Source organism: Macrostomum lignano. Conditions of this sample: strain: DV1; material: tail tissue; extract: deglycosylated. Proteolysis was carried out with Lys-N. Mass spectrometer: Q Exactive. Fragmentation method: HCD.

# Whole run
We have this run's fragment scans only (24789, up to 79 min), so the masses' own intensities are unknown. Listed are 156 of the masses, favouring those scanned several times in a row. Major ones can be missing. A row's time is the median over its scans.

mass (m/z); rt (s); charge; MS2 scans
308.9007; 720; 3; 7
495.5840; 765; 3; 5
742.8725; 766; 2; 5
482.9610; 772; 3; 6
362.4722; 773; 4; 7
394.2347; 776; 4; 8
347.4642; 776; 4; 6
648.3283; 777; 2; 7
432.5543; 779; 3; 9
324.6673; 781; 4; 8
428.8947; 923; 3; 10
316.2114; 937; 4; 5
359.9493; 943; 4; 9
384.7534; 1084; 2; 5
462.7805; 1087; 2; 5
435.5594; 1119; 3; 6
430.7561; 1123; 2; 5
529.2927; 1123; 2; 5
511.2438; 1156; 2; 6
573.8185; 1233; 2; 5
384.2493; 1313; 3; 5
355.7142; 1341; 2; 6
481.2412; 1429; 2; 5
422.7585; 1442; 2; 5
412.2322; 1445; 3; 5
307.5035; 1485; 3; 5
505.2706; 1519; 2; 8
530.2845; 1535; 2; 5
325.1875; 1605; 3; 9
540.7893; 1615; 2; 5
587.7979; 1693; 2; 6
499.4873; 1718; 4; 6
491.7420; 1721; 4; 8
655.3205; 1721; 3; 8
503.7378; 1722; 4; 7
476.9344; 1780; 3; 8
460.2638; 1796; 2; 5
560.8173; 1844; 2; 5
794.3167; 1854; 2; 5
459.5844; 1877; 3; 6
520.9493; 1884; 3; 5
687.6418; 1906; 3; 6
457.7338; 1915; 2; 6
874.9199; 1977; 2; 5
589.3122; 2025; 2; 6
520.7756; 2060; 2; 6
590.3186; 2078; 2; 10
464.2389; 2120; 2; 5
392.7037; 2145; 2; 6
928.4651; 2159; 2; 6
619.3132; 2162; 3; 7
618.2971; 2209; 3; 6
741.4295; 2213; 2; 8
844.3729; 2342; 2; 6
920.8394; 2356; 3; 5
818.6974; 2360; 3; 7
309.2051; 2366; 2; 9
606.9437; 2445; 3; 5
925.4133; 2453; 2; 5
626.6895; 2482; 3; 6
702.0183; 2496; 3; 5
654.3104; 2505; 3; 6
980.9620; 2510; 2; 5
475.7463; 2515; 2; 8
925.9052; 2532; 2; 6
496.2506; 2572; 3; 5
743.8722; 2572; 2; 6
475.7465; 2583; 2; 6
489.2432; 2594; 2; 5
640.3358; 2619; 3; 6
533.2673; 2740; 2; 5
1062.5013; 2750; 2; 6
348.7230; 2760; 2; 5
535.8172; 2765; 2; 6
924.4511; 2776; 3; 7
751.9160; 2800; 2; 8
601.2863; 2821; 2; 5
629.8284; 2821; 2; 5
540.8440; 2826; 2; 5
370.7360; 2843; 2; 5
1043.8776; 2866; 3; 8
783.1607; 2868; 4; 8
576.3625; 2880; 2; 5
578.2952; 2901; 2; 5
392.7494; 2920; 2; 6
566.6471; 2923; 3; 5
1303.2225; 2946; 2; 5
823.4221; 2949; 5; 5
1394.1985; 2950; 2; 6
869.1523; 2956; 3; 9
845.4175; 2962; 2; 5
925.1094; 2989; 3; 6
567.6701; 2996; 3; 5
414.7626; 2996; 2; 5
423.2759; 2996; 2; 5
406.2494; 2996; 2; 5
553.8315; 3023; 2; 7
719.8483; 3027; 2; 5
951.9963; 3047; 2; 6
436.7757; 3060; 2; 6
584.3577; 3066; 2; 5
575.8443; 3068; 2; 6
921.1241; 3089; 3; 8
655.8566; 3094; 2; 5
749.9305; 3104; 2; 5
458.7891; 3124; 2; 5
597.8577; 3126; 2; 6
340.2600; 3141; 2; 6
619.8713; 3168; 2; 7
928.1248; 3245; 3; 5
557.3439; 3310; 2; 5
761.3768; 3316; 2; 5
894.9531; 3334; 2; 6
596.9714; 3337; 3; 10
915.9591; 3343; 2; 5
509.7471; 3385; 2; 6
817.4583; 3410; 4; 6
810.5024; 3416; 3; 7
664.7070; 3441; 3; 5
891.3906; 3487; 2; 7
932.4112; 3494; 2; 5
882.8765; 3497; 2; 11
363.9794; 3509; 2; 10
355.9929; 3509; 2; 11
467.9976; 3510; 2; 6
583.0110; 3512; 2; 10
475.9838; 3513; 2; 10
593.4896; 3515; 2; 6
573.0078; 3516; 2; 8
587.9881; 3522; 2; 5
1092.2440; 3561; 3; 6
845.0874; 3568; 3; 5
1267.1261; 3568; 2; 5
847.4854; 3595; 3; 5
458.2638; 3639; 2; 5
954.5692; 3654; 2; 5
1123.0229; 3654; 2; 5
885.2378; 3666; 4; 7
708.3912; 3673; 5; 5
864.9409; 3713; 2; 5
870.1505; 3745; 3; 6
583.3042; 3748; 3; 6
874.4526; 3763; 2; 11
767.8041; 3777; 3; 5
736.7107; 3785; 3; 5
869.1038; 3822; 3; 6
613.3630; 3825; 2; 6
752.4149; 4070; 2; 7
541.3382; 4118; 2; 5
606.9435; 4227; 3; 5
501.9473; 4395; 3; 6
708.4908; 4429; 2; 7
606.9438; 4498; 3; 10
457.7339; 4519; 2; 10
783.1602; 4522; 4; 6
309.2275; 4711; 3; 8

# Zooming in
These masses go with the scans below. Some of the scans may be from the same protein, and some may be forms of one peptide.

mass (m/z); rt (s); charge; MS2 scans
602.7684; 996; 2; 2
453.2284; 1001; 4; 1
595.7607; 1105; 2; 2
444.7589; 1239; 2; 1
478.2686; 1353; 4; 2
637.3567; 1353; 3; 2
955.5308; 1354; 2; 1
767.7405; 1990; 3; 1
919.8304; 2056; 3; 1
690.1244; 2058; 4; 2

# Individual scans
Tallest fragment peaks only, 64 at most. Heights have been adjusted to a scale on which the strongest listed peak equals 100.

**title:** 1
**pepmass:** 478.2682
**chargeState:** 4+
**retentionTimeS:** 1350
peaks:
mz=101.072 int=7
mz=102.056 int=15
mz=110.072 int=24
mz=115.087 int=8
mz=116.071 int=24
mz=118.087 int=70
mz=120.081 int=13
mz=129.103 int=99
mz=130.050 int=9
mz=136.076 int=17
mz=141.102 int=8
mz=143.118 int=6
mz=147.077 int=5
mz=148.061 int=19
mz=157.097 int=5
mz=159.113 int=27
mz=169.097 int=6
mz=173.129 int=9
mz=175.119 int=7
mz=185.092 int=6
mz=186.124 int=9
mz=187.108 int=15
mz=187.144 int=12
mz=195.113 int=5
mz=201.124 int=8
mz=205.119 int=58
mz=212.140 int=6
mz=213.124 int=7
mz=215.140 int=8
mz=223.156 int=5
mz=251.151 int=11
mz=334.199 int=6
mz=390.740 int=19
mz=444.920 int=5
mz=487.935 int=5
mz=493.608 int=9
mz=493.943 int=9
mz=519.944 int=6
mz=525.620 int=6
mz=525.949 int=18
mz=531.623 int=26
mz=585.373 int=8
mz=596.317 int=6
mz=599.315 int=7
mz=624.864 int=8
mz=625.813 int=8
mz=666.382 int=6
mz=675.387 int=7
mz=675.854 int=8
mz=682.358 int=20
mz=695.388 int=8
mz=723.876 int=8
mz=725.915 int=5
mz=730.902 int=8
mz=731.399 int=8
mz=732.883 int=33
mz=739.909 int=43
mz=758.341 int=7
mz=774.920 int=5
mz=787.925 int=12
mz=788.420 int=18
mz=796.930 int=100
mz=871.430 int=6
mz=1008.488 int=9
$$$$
Ranked matches:
1. KTLGGKHIRQETENISV	strong
Fragment annotation:
Q immonium: 101.072
E immonium: 102.056
H immonium: 110.072
y1: 118.087
internal IS-CO: 173.129
internal GK: 186.124
y2-H2O: 187.108
internal TL-CO: 187.144
internal IS: 201.124
y2: 205.119
b2-H2O: 212.140
b2-NH3: 213.124
internal TL: 215.140
internal HI-CO: 223.156
internal HI: 251.151
b13+++: 493.608
b13+++ M+1: 493.943
b14+++: 531.623
b6: 585.373
b11++: 624.864
b12-H2O++: 666.382
b12++: 675.387
b13-H2O++: 730.902
b13-NH3++: 731.399
b13++: 739.909
b14-H2O++: 787.925
b14-NH3++: 788.420
b14++: 796.930

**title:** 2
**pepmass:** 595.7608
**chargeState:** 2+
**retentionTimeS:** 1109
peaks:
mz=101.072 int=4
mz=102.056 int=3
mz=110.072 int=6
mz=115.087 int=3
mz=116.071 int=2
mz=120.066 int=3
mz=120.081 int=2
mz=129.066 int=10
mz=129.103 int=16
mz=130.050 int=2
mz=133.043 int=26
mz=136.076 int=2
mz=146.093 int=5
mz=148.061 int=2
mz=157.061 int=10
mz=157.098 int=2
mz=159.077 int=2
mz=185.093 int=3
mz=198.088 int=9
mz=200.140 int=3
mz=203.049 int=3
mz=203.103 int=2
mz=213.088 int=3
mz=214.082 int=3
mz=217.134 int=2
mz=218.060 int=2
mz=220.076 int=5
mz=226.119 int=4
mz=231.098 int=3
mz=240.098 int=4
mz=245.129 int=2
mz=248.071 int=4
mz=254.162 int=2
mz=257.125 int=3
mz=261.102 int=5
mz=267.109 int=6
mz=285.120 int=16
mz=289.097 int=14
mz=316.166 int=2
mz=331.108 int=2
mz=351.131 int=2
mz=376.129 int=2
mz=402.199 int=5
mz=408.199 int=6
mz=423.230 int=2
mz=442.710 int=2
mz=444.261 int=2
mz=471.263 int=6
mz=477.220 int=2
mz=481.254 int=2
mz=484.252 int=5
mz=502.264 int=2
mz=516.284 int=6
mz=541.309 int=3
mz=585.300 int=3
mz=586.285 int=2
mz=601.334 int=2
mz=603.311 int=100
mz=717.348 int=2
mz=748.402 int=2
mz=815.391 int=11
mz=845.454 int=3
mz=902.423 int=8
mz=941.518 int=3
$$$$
Ranked matches:
1. AGC(+57.02)SPDPRTET	very strong
Fragment annotation:
a2: 101.072
y1-H2O: 102.056
y1: 120.066
b2: 129.066
C(cam) immonium: 133.043
internal SP-CO: 157.098
internal SP: 185.093
internal PD: 213.088
internal GC(+57.02): 218.060
internal C(+57.02)S-CO: 220.076
y2-H2O: 231.098
internal C(+57.02)S: 248.071
internal PR: 254.162
a3: 261.102
b3: 289.097
b4: 376.129
y7++: 408.199
y8-H2O++: 442.710
internal PRTE: 484.252
y5-H2O: 585.300
y5-NH3: 586.285
y5: 603.311
y7: 815.391
y8: 902.423

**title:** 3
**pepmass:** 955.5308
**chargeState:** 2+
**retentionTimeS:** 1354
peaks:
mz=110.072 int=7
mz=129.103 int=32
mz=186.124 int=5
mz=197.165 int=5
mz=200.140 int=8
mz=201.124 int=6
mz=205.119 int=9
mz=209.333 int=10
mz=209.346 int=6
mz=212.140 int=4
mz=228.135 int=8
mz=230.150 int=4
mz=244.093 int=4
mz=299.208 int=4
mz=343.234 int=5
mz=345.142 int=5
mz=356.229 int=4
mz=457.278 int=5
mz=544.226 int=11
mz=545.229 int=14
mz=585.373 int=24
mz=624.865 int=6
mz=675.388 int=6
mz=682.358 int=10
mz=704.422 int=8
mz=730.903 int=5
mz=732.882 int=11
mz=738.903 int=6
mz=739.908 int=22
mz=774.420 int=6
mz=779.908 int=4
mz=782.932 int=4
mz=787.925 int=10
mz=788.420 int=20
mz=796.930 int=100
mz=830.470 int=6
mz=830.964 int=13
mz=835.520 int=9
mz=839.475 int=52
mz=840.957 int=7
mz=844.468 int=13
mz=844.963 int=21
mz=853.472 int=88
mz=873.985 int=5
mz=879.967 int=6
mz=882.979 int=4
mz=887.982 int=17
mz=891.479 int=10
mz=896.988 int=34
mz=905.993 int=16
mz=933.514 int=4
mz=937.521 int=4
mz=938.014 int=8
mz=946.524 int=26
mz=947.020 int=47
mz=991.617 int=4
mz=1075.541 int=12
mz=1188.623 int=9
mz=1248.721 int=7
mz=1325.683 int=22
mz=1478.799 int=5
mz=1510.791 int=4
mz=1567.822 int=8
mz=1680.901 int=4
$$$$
The same neutral mass as scan 1, in a different charge state and at about the same time. Shared peaks include scan 1's b6, b11++, b12++, b13++, b14++ and y2.
Ranked matches:
1. KTLGGKHIRQETENISV	very strong
Fragment annotation:
H immonium: 110.072
internal GK: 186.124
internal NI-CO: 200.140
internal IS: 201.124
y2: 205.119
b2-H2O: 212.140
internal NI: 228.135
b2: 230.150
internal EN: 244.093
b3: 343.234
internal TEN: 345.142
internal LGGK: 356.229
b5: 457.278
b6: 585.373
b11++: 624.865
b12++: 675.388
b7-H2O: 704.422
b13-H2O++: 730.903
b13++: 739.908
b14-H2O++: 787.925
b14-NH3++: 788.420
b14++: 796.930
b8: 835.520
y15++: 840.957
b15-H2O++: 844.468
b15-NH3++: 844.963
b15++: 853.472
b16-H2O++: 887.982
y16++: 891.479
b16++: 896.988
parent-H2O++: 946.524
parent-NH3++: 947.020
b9: 991.617
y9: 1075.541
y10: 1188.623
b11: 1248.721
y11: 1325.683
b13: 1478.799
y13: 1510.791
y14: 1567.822
y15: 1680.901

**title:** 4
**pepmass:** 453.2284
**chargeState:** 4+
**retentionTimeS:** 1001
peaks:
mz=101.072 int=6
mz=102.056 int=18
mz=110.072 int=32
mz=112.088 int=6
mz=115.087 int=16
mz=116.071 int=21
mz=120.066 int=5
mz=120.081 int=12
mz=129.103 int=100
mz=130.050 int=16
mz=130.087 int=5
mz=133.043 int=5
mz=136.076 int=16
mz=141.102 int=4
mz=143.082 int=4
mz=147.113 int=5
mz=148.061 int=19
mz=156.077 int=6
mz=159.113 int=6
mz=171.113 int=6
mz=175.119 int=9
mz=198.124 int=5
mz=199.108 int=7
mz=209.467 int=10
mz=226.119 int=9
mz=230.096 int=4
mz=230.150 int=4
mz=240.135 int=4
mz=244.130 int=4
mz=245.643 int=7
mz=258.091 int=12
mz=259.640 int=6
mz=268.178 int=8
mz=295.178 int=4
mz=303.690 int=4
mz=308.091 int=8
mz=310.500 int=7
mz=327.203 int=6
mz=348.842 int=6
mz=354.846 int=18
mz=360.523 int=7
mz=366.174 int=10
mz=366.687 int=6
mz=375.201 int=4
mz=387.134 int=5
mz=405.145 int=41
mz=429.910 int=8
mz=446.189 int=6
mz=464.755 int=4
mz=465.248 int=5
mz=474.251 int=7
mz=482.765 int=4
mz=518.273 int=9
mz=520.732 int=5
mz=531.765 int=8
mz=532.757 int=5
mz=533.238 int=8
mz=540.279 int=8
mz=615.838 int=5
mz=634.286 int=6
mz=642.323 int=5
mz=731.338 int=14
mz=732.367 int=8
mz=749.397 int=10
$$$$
Ranked matches:
1. KRYSVDKSDPTKPC(+57.02)E	very strong
Fragment annotation:
E immonium: 102.056
R-NH3 immonium: 112.088
y1-H2O: 130.050
C(cam) immonium: 133.043
Y immonium: 136.076
y1: 148.061
b4-NH3++: 259.640
b2-NH3: 268.178
y2: 308.091
internal PTK: 327.203
b9+++: 360.523
y6++: 366.174
b6-NH3++: 366.687
b6++: 375.201
y3-H2O: 387.134
y3: 405.145
internal DKSD: 446.189
b8-NH3++: 474.251
b8++: 482.765
b4-NH3: 518.273
b9-NH3++: 531.765
y4: 533.238
b9++: 540.279
y5: 634.286
y6: 731.338
b6-NH3: 732.367
b6: 749.397

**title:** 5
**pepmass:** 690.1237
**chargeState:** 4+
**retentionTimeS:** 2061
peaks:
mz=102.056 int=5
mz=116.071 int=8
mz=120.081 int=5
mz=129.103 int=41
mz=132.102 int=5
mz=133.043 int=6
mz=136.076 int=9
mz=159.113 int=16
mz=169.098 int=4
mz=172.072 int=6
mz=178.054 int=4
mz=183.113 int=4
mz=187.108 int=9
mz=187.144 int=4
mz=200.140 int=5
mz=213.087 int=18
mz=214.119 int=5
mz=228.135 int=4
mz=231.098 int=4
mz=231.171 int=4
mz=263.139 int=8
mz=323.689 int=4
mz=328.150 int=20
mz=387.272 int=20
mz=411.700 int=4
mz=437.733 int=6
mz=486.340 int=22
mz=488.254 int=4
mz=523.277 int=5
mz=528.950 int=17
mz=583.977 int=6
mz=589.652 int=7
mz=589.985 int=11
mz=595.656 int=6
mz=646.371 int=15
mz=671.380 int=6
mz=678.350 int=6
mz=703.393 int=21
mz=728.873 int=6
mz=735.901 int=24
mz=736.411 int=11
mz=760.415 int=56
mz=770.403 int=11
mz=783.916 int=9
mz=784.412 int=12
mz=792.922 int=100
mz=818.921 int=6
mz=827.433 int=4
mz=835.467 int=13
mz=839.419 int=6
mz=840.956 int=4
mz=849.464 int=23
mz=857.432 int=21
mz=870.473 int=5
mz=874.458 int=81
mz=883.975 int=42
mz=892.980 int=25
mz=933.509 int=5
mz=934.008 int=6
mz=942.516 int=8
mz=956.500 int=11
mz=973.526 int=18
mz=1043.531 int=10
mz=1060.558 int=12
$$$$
Ranked matches:
1. KTLGGKEIRQETENISVNGGC(+57.02)VRVL	very strong
Fragment annotation:
E immonium: 102.056
y1: 132.102
C(cam) immonium: 133.043
internal SV-CO: 159.113
internal SV-H2O: 169.098
internal NG: 172.072
internal SV: 187.108
internal NI-CO: 200.140
internal ET-H2O: 213.087
internal VN: 214.119
internal NI: 228.135
internal ET: 231.098
y2: 231.171
y5++: 323.689
y3: 387.272
y8++: 437.733
y4: 486.340
b14+++: 528.950
b16+++: 595.656
y5: 646.371
b12++: 671.380
y6: 703.393
b13++: 735.901
y7: 760.415
b14-H2O++: 783.916
b14-NH3++: 784.412
b14++: 792.922
b15-NH3++: 840.956
b15++: 849.464
y8-NH3: 857.432
y8: 874.458
b16-H2O++: 883.975
b16++: 892.980
b17-H2O++: 933.509
b17-NH3++: 934.008
b17++: 942.516
y9-NH3: 956.500
y9: 973.526
y10-NH3: 1043.531
y10: 1060.558

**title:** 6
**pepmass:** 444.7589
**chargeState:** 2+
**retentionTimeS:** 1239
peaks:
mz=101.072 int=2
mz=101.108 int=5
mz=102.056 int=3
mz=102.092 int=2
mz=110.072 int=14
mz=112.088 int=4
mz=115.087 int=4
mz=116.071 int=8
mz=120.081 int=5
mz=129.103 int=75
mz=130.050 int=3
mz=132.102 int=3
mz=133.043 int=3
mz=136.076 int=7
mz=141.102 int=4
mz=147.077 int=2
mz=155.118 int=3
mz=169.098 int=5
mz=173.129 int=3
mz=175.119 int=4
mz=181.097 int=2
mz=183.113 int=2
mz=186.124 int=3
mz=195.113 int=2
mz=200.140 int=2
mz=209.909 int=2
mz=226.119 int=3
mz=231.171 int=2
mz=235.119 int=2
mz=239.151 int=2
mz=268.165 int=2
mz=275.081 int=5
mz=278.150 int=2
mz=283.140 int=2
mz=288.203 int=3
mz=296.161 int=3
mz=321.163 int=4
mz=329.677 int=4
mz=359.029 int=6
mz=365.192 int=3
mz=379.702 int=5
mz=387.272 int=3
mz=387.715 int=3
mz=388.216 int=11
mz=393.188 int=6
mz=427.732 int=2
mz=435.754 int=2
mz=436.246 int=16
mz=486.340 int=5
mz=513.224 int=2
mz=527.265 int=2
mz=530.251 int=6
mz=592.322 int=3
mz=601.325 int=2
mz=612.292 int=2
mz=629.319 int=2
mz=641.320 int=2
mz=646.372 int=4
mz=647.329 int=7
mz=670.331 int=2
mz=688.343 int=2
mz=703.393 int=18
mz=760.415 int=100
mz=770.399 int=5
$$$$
Ranked matches:
1. KGGC(+57.02)VRVL	very strong
Fragment annotation:
a1: 101.108
R-NH3 immonium: 112.088
y1: 132.102
C(cam) immonium: 133.043
b2-NH3: 169.098
b2: 186.124
b3-NH3: 226.119
y2: 231.171
internal GGC(+57.02): 275.081
b6-NH3++: 321.163
b6++: 329.677
y3: 387.272
parent-H2O++: 435.754
parent-NH3++: 436.246
y4: 486.340
b6-NH3: 641.320
y5: 646.372
y6: 703.393
y7: 760.415

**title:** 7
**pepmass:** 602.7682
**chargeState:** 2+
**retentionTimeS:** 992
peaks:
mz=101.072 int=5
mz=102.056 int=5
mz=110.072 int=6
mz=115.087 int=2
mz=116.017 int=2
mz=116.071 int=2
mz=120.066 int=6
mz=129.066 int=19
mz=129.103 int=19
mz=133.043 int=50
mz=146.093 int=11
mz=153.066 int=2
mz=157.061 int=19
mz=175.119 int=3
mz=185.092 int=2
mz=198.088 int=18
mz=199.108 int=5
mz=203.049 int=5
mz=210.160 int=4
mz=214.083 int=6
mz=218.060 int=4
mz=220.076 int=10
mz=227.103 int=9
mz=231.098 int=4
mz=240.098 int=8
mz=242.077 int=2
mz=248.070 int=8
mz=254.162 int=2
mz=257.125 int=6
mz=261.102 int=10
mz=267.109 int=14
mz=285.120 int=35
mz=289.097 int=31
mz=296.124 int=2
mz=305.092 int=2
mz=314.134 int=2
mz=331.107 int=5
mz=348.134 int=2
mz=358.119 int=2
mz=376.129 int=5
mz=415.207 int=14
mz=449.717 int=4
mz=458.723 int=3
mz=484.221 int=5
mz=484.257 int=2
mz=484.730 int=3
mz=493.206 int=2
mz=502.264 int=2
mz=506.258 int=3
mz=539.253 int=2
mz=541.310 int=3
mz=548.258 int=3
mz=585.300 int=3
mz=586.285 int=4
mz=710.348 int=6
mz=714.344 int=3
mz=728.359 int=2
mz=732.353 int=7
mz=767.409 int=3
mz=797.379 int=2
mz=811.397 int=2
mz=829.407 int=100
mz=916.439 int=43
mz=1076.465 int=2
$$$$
Ranked matches:
1. AGC(+57.02)SPEPRTET	very strong
Fragment annotation:
a2: 101.072
y1-H2O: 102.056
y1: 120.066
b2: 129.066
C(cam) immonium: 133.043
internal SP: 185.092
internal PE-CO: 199.108
internal GC(+57.02): 218.060
internal C(+57.02)S-CO: 220.076
internal PE: 227.103
y2-H2O: 231.098
internal C(+57.02)S: 248.070
internal PR: 254.162
a3: 261.102
b3: 289.097
internal SPE-H2O: 296.124
internal GC(+57.02)S: 305.092
internal SPE: 314.134
a4: 348.134
b4-H2O: 358.119
b4: 376.129
y7++: 415.207
y8-H2O++: 449.717
y8++: 458.723
y4: 506.258
y5-H2O: 585.300
y5-NH3: 586.285
internal PEPRTE: 710.348
y6-H2O: 714.344
y6: 732.353
y7-H2O: 811.397
y7: 829.407
y8: 916.439
y9: 1076.465

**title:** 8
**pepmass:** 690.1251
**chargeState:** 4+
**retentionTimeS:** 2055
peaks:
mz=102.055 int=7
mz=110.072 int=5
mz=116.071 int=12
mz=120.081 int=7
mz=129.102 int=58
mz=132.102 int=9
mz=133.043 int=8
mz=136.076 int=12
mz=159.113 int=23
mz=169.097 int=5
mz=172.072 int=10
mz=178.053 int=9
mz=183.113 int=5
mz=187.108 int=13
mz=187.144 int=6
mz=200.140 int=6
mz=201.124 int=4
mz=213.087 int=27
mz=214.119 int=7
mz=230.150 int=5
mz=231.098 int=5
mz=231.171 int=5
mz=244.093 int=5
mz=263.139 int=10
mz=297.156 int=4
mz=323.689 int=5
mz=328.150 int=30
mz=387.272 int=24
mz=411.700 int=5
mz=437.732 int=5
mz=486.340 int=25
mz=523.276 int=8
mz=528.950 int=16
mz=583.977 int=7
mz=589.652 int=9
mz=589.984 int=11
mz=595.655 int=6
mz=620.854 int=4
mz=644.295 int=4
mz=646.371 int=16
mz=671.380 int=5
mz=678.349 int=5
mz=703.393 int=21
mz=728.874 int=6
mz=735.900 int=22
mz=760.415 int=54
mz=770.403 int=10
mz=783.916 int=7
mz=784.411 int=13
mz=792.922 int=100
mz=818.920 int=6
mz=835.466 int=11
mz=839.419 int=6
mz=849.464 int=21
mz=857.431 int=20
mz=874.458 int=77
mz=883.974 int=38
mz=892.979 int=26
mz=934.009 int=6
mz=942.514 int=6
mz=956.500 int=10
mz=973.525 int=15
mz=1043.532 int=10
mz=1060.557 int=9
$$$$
Same precursor as scan 5 and at about the same time. Recurring here: that scan's y5, y5++, y6, y7, y8, y8++, y9 and y10.
Ranked matches:
1. KTLGGKEIRQETENISVNGGC(+57.02)VRVL	very strong
Fragment annotation:
E immonium: 102.055
y1: 132.102
C(cam) immonium: 133.043
internal SV-CO: 159.113
internal SV-H2O: 169.097
internal NG: 172.072
internal IS-H2O: 183.113
internal SV: 187.108
internal IS: 201.124
internal ET-H2O: 213.087
internal VN: 214.119
b2: 230.150
internal ET: 231.098
y2: 231.171
internal EN: 244.093
y5++: 323.689
y3: 387.272
y8++: 437.732
y4: 486.340
b14+++: 528.950
b16+++: 595.655
b11++: 620.854
y5: 646.371
b12++: 671.380
y6: 703.393
b13++: 735.900
y7: 760.415
b14-H2O++: 783.916
b14-NH3++: 784.411
b14++: 792.922
b15++: 849.464
y8-NH3: 857.431
y8: 874.458
b16-H2O++: 883.974
b16++: 892.979
b17-NH3++: 934.009
b17++: 942.514
y9-NH3: 956.500
y9: 973.525
y10-NH3: 1043.532
y10: 1060.557

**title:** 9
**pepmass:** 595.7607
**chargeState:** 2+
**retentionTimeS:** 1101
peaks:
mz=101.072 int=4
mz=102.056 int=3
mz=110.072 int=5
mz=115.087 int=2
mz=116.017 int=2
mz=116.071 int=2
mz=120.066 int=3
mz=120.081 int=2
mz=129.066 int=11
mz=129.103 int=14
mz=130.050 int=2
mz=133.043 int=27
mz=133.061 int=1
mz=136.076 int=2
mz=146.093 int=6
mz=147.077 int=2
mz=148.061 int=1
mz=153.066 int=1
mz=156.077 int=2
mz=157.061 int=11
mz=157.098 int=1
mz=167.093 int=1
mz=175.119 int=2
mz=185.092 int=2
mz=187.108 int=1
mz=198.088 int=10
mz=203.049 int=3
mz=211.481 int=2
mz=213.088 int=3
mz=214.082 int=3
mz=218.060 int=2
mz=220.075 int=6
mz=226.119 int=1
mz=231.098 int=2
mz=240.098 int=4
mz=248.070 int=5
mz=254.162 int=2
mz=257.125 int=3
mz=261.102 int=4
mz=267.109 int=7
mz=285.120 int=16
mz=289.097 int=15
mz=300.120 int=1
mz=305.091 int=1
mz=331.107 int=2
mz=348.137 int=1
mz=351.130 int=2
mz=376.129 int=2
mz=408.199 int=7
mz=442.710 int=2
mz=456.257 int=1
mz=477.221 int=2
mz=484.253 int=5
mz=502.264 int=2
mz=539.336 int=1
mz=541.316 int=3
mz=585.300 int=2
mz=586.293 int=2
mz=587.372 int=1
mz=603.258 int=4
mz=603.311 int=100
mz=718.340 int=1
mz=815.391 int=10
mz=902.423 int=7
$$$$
The same precursor as scan 2 and at about the same time. Shared peaks include that scan's b2, b3, b4, y1, y5, y7, y7++ and y8.
Ranked matches:
1. AGC(+57.02)SPDPRTET	very strong
Fragment annotation:
a2: 101.072
y1-H2O: 102.056
y1: 120.066
b2: 129.066
C(cam) immonium: 133.043
internal SP-CO: 157.098
internal SP: 185.092
internal PD: 213.088
internal GC(+57.02): 218.060
internal C(+57.02)S-CO: 220.075
y2-H2O: 231.098
internal C(+57.02)S: 248.070
internal PR: 254.162
a3: 261.102
b3: 289.097
internal SPD: 300.120
internal GC(+57.02)S: 305.091
a4: 348.137
b4: 376.129
y7++: 408.199
y8-H2O++: 442.710
internal PRTE: 484.253
y5-H2O: 585.300
y5: 603.311
y6: 718.340
y7: 815.391
y8: 902.423

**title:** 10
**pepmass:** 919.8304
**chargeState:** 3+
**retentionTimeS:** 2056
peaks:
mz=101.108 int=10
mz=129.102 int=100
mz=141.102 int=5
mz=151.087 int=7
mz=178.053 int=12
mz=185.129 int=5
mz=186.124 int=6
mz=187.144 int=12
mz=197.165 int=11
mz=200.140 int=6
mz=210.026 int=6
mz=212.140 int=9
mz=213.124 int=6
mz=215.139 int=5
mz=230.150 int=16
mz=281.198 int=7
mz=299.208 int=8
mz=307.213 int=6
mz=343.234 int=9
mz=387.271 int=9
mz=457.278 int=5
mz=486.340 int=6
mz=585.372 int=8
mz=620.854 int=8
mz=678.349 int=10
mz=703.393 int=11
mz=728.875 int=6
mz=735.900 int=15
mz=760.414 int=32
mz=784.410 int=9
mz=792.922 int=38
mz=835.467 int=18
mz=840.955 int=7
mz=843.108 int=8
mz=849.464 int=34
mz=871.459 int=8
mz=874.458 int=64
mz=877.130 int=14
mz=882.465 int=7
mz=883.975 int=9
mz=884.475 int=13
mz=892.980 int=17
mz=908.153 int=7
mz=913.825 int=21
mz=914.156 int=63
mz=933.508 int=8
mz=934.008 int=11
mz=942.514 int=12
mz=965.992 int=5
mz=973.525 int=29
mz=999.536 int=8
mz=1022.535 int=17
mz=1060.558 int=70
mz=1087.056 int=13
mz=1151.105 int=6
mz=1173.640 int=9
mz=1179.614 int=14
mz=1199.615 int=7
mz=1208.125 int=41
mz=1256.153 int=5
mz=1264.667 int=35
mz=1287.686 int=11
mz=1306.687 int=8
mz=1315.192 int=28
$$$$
The same neutral mass as scan 8, in a different charge state and at about the same time. Shared peaks include that scan's b17++, y3, y4, y6, y7, y8, y9 and y10.
Ranked matches:
1. KTLGGKEIRQETENISVNGGC(+57.02)VRVL	very strong
Fragment annotation:
a1: 101.108
internal GK: 186.124
internal TL-CO: 187.144
b2-H2O: 212.140
b2-NH3: 213.124
internal TL: 215.139
b2: 230.150
b3: 343.234
y3: 387.271
b5: 457.278
y4: 486.340
b6: 585.372
b11++: 620.854
y6: 703.393
b13++: 735.900
y7: 760.414
b14-NH3++: 784.410
b14++: 792.922
b15-NH3++: 840.955
b15++: 849.464
y8: 874.458
y24+++: 877.130
b16-H2O++: 883.975
b16-H2O++ M+1: 884.475
b16++: 892.980
parent-H2O+++: 913.825
parent-NH3+++: 914.156
b17-H2O++: 933.508
b17-NH3++: 934.008
b17++: 942.514
y17++: 965.992
y9: 973.525
b18++: 999.536
y18++: 1022.535
y10: 1060.558
y19++: 1087.056
y20++: 1151.105
y11: 1173.640
y21++: 1179.614
y22-NH3++: 1199.615
y22++: 1208.125
y23-NH3++: 1256.153
y23++: 1264.667
y12: 1287.686
y24-NH3++: 1306.687
y24++: 1315.192

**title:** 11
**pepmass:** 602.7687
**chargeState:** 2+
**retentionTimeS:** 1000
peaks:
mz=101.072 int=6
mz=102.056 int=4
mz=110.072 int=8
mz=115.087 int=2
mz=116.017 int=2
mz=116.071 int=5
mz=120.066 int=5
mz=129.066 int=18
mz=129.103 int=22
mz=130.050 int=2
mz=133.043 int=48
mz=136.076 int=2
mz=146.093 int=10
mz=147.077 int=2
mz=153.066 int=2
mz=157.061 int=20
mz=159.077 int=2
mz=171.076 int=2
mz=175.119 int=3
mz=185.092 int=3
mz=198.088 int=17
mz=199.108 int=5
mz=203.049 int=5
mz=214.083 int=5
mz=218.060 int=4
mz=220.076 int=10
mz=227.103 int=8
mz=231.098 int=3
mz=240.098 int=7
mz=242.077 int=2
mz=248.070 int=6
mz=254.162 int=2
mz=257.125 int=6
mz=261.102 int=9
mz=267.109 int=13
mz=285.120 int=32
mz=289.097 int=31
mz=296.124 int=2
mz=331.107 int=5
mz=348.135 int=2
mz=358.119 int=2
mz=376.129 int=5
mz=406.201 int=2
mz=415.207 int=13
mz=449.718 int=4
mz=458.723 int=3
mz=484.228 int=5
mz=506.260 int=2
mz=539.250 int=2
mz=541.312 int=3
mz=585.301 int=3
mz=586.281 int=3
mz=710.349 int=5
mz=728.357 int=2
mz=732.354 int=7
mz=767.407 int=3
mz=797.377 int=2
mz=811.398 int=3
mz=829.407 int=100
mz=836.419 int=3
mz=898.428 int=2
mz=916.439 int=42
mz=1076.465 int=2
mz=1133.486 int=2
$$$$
The same precursor as scan 7 and at about the same time. The peaks in common include that scan's y1, y4, y6, y7, y7++, y8, y8++ and y9.
Ranked matches:
1. AGC(+57.02)SPEPRTET	very strong
Fragment annotation:
a2: 101.072
y1-H2O: 102.056
y1: 120.066
b2: 129.066
C(cam) immonium: 133.043
internal SP: 185.092
internal PE-CO: 199.108
internal GC(+57.02): 218.060
internal C(+57.02)S-CO: 220.076
internal PE: 227.103
y2-H2O: 231.098
internal C(+57.02)S: 248.070
internal PR: 254.162
a3: 261.102
b3: 289.097
a4: 348.135
b4-H2O: 358.119
b4: 376.129
y7-H2O++: 406.201
y7++: 415.207
y8-H2O++: 449.718
y8++: 458.723
y4: 506.260
y5-H2O: 585.301
y5-NH3: 586.281
internal PEPRTE: 710.349
y6: 732.354
y7-H2O: 811.398
y7: 829.407
y8-H2O: 898.428
y8: 916.439
y9: 1076.465
y10: 1133.486

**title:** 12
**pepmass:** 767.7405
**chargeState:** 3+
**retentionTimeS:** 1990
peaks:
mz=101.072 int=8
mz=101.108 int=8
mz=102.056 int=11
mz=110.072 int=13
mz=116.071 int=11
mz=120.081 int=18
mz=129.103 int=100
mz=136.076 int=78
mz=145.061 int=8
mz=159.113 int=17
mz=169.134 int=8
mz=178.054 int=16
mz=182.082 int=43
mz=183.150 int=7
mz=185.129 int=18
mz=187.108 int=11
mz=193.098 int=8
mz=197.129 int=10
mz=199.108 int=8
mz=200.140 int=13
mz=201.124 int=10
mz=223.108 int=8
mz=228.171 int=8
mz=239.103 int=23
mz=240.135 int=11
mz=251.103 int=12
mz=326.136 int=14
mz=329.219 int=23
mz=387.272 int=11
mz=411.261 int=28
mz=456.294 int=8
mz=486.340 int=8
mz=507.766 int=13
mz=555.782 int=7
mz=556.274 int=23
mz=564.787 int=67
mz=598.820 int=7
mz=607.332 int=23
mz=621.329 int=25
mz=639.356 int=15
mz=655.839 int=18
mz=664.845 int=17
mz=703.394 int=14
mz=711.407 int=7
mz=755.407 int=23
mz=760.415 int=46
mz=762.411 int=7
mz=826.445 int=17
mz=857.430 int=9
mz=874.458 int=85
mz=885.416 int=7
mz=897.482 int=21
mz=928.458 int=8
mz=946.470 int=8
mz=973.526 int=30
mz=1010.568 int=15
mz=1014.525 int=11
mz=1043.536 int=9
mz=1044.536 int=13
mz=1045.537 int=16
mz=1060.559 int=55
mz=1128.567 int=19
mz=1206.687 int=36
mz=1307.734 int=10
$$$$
Against scan 5, this peptide measures about 456.27 Da lighter. The peaks in common include that scan's y3, y4, y6, y7, y8, y9 and y10. Moved by the same mass, divided by the ion's charge: scan 5's b13++ to 507.766 (b8++ here), b14++ to 564.787 (b9++ here), b15++ to 621.329 (b10++ here), b16++ to 664.845 (b11++ here).
Ranked matches:
1. KEIRQETENISVNGGC(+57.02)VRVL	strong
Fragment annotation:
Q immonium: 101.072
a1: 101.108
E immonium: 102.056
b2-H2O: 240.135
y3: 387.272
y4: 486.340
b8++: 507.766
b9-H2O++: 555.782
b9-NH3++: 556.274
b9++: 564.787
b10++: 621.329
b11-H2O++: 655.839
b11++: 664.845
y6: 703.394
y7: 760.415
y8-NH3: 857.430
y8: 874.458
y9: 973.526
b8: 1014.525
y10-NH3: 1043.536
y10: 1060.559
b9: 1128.567

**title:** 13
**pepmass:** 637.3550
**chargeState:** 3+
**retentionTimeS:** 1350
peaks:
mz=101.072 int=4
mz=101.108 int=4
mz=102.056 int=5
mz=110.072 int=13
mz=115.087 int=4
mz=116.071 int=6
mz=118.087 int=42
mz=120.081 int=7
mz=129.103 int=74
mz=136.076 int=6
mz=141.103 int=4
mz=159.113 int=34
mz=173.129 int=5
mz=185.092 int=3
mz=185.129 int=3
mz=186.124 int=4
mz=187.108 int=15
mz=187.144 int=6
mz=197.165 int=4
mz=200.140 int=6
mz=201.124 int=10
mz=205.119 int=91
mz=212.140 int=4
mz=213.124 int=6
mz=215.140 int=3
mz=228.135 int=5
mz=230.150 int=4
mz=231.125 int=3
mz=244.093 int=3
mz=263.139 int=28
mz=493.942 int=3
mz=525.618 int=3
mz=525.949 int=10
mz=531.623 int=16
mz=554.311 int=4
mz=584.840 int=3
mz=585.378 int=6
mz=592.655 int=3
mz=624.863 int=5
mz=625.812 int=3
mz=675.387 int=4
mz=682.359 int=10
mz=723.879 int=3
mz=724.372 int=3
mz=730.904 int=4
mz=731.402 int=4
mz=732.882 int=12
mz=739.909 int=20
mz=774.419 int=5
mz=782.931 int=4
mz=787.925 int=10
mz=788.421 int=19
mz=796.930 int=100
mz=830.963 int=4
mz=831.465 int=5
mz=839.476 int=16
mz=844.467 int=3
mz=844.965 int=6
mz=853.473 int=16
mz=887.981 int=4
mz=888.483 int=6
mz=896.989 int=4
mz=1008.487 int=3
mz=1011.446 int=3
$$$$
The same neutral mass as scan 1, at another charge and at about the same time. Shared peaks include scan 1's b6, b11++, b12++, b13++, b14++, y1 and y2.
Ranked matches:
1. KTLGGKHIRQETENISV	very strong
Fragment annotation:
Q immonium: 101.072
a1: 101.108
E immonium: 102.056
H immonium: 110.072
y1: 118.087
internal IS-CO: 173.129
internal GK: 186.124
y2-H2O: 187.108
internal TL-CO: 187.144
internal NI-CO: 200.140
internal IS: 201.124
y2: 205.119
b2-H2O: 212.140
b2-NH3: 213.124
internal TL: 215.140
internal NI: 228.135
b2: 230.150
internal EN: 244.093
b6: 585.378
b11++: 624.863
b12++: 675.387
b13-H2O++: 730.904
b13-NH3++: 731.402
b13++: 739.909
b14-H2O++: 787.925
b14-NH3++: 788.421
b14++: 796.930
b15-H2O++: 844.467
b15-NH3++: 844.965
b15++: 853.473
b16-H2O++: 887.981
b16-NH3++: 888.483
b16++: 896.989

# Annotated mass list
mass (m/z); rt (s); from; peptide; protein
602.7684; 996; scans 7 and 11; AGC(+57.02)SPEPRTET; VWFC domain-containing protein (A0A267DTH6)
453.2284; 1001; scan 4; KRYSVDKSDPTKPC(+57.02)E; VWFC domain-containing protein (A0A267DTH6)
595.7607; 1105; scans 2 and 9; AGC(+57.02)SPDPRTET; a variant or close relative of VWFC domain-containing protein (A0A267DTH6)
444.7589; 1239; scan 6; KGGC(+57.02)VRVL; a variant or close relative of VWFC domain-containing protein (A0A267DTH6)
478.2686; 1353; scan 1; KTLGGKHIRQETENISV; a variant or close relative of VWFC domain-containing protein (A0A267DTH6)
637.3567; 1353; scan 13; KTLGGKHIRQETENISV; a variant or close relative of VWFC domain-containing protein (A0A267DTH6)
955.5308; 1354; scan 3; KTLGGKHIRQETENISV; a variant or close relative of VWFC domain-containing protein (A0A267DTH6)
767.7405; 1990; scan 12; KEIRQETENISVNGGC(+57.02)VRVL; VWFC domain-containing protein (A0A267DTH6)
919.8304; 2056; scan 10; KTLGGKEIRQETENISVNGGC(+57.02)VRVL; VWFC domain-containing protein (A0A267DTH6)
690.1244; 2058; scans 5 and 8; KTLGGKEIRQETENISVNGGC(+57.02)VRVL; VWFC domain-containing protein (A0A267DTH6)

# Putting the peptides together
- Scans 1, 2, 3, 4, 5, 6, 7, 8, 9, 10, 11, 12 and 13: 7 peptides of VWFC domain-containing protein (BOX15_Mlig025292g3, A0A267DTH6) or of its close relatives.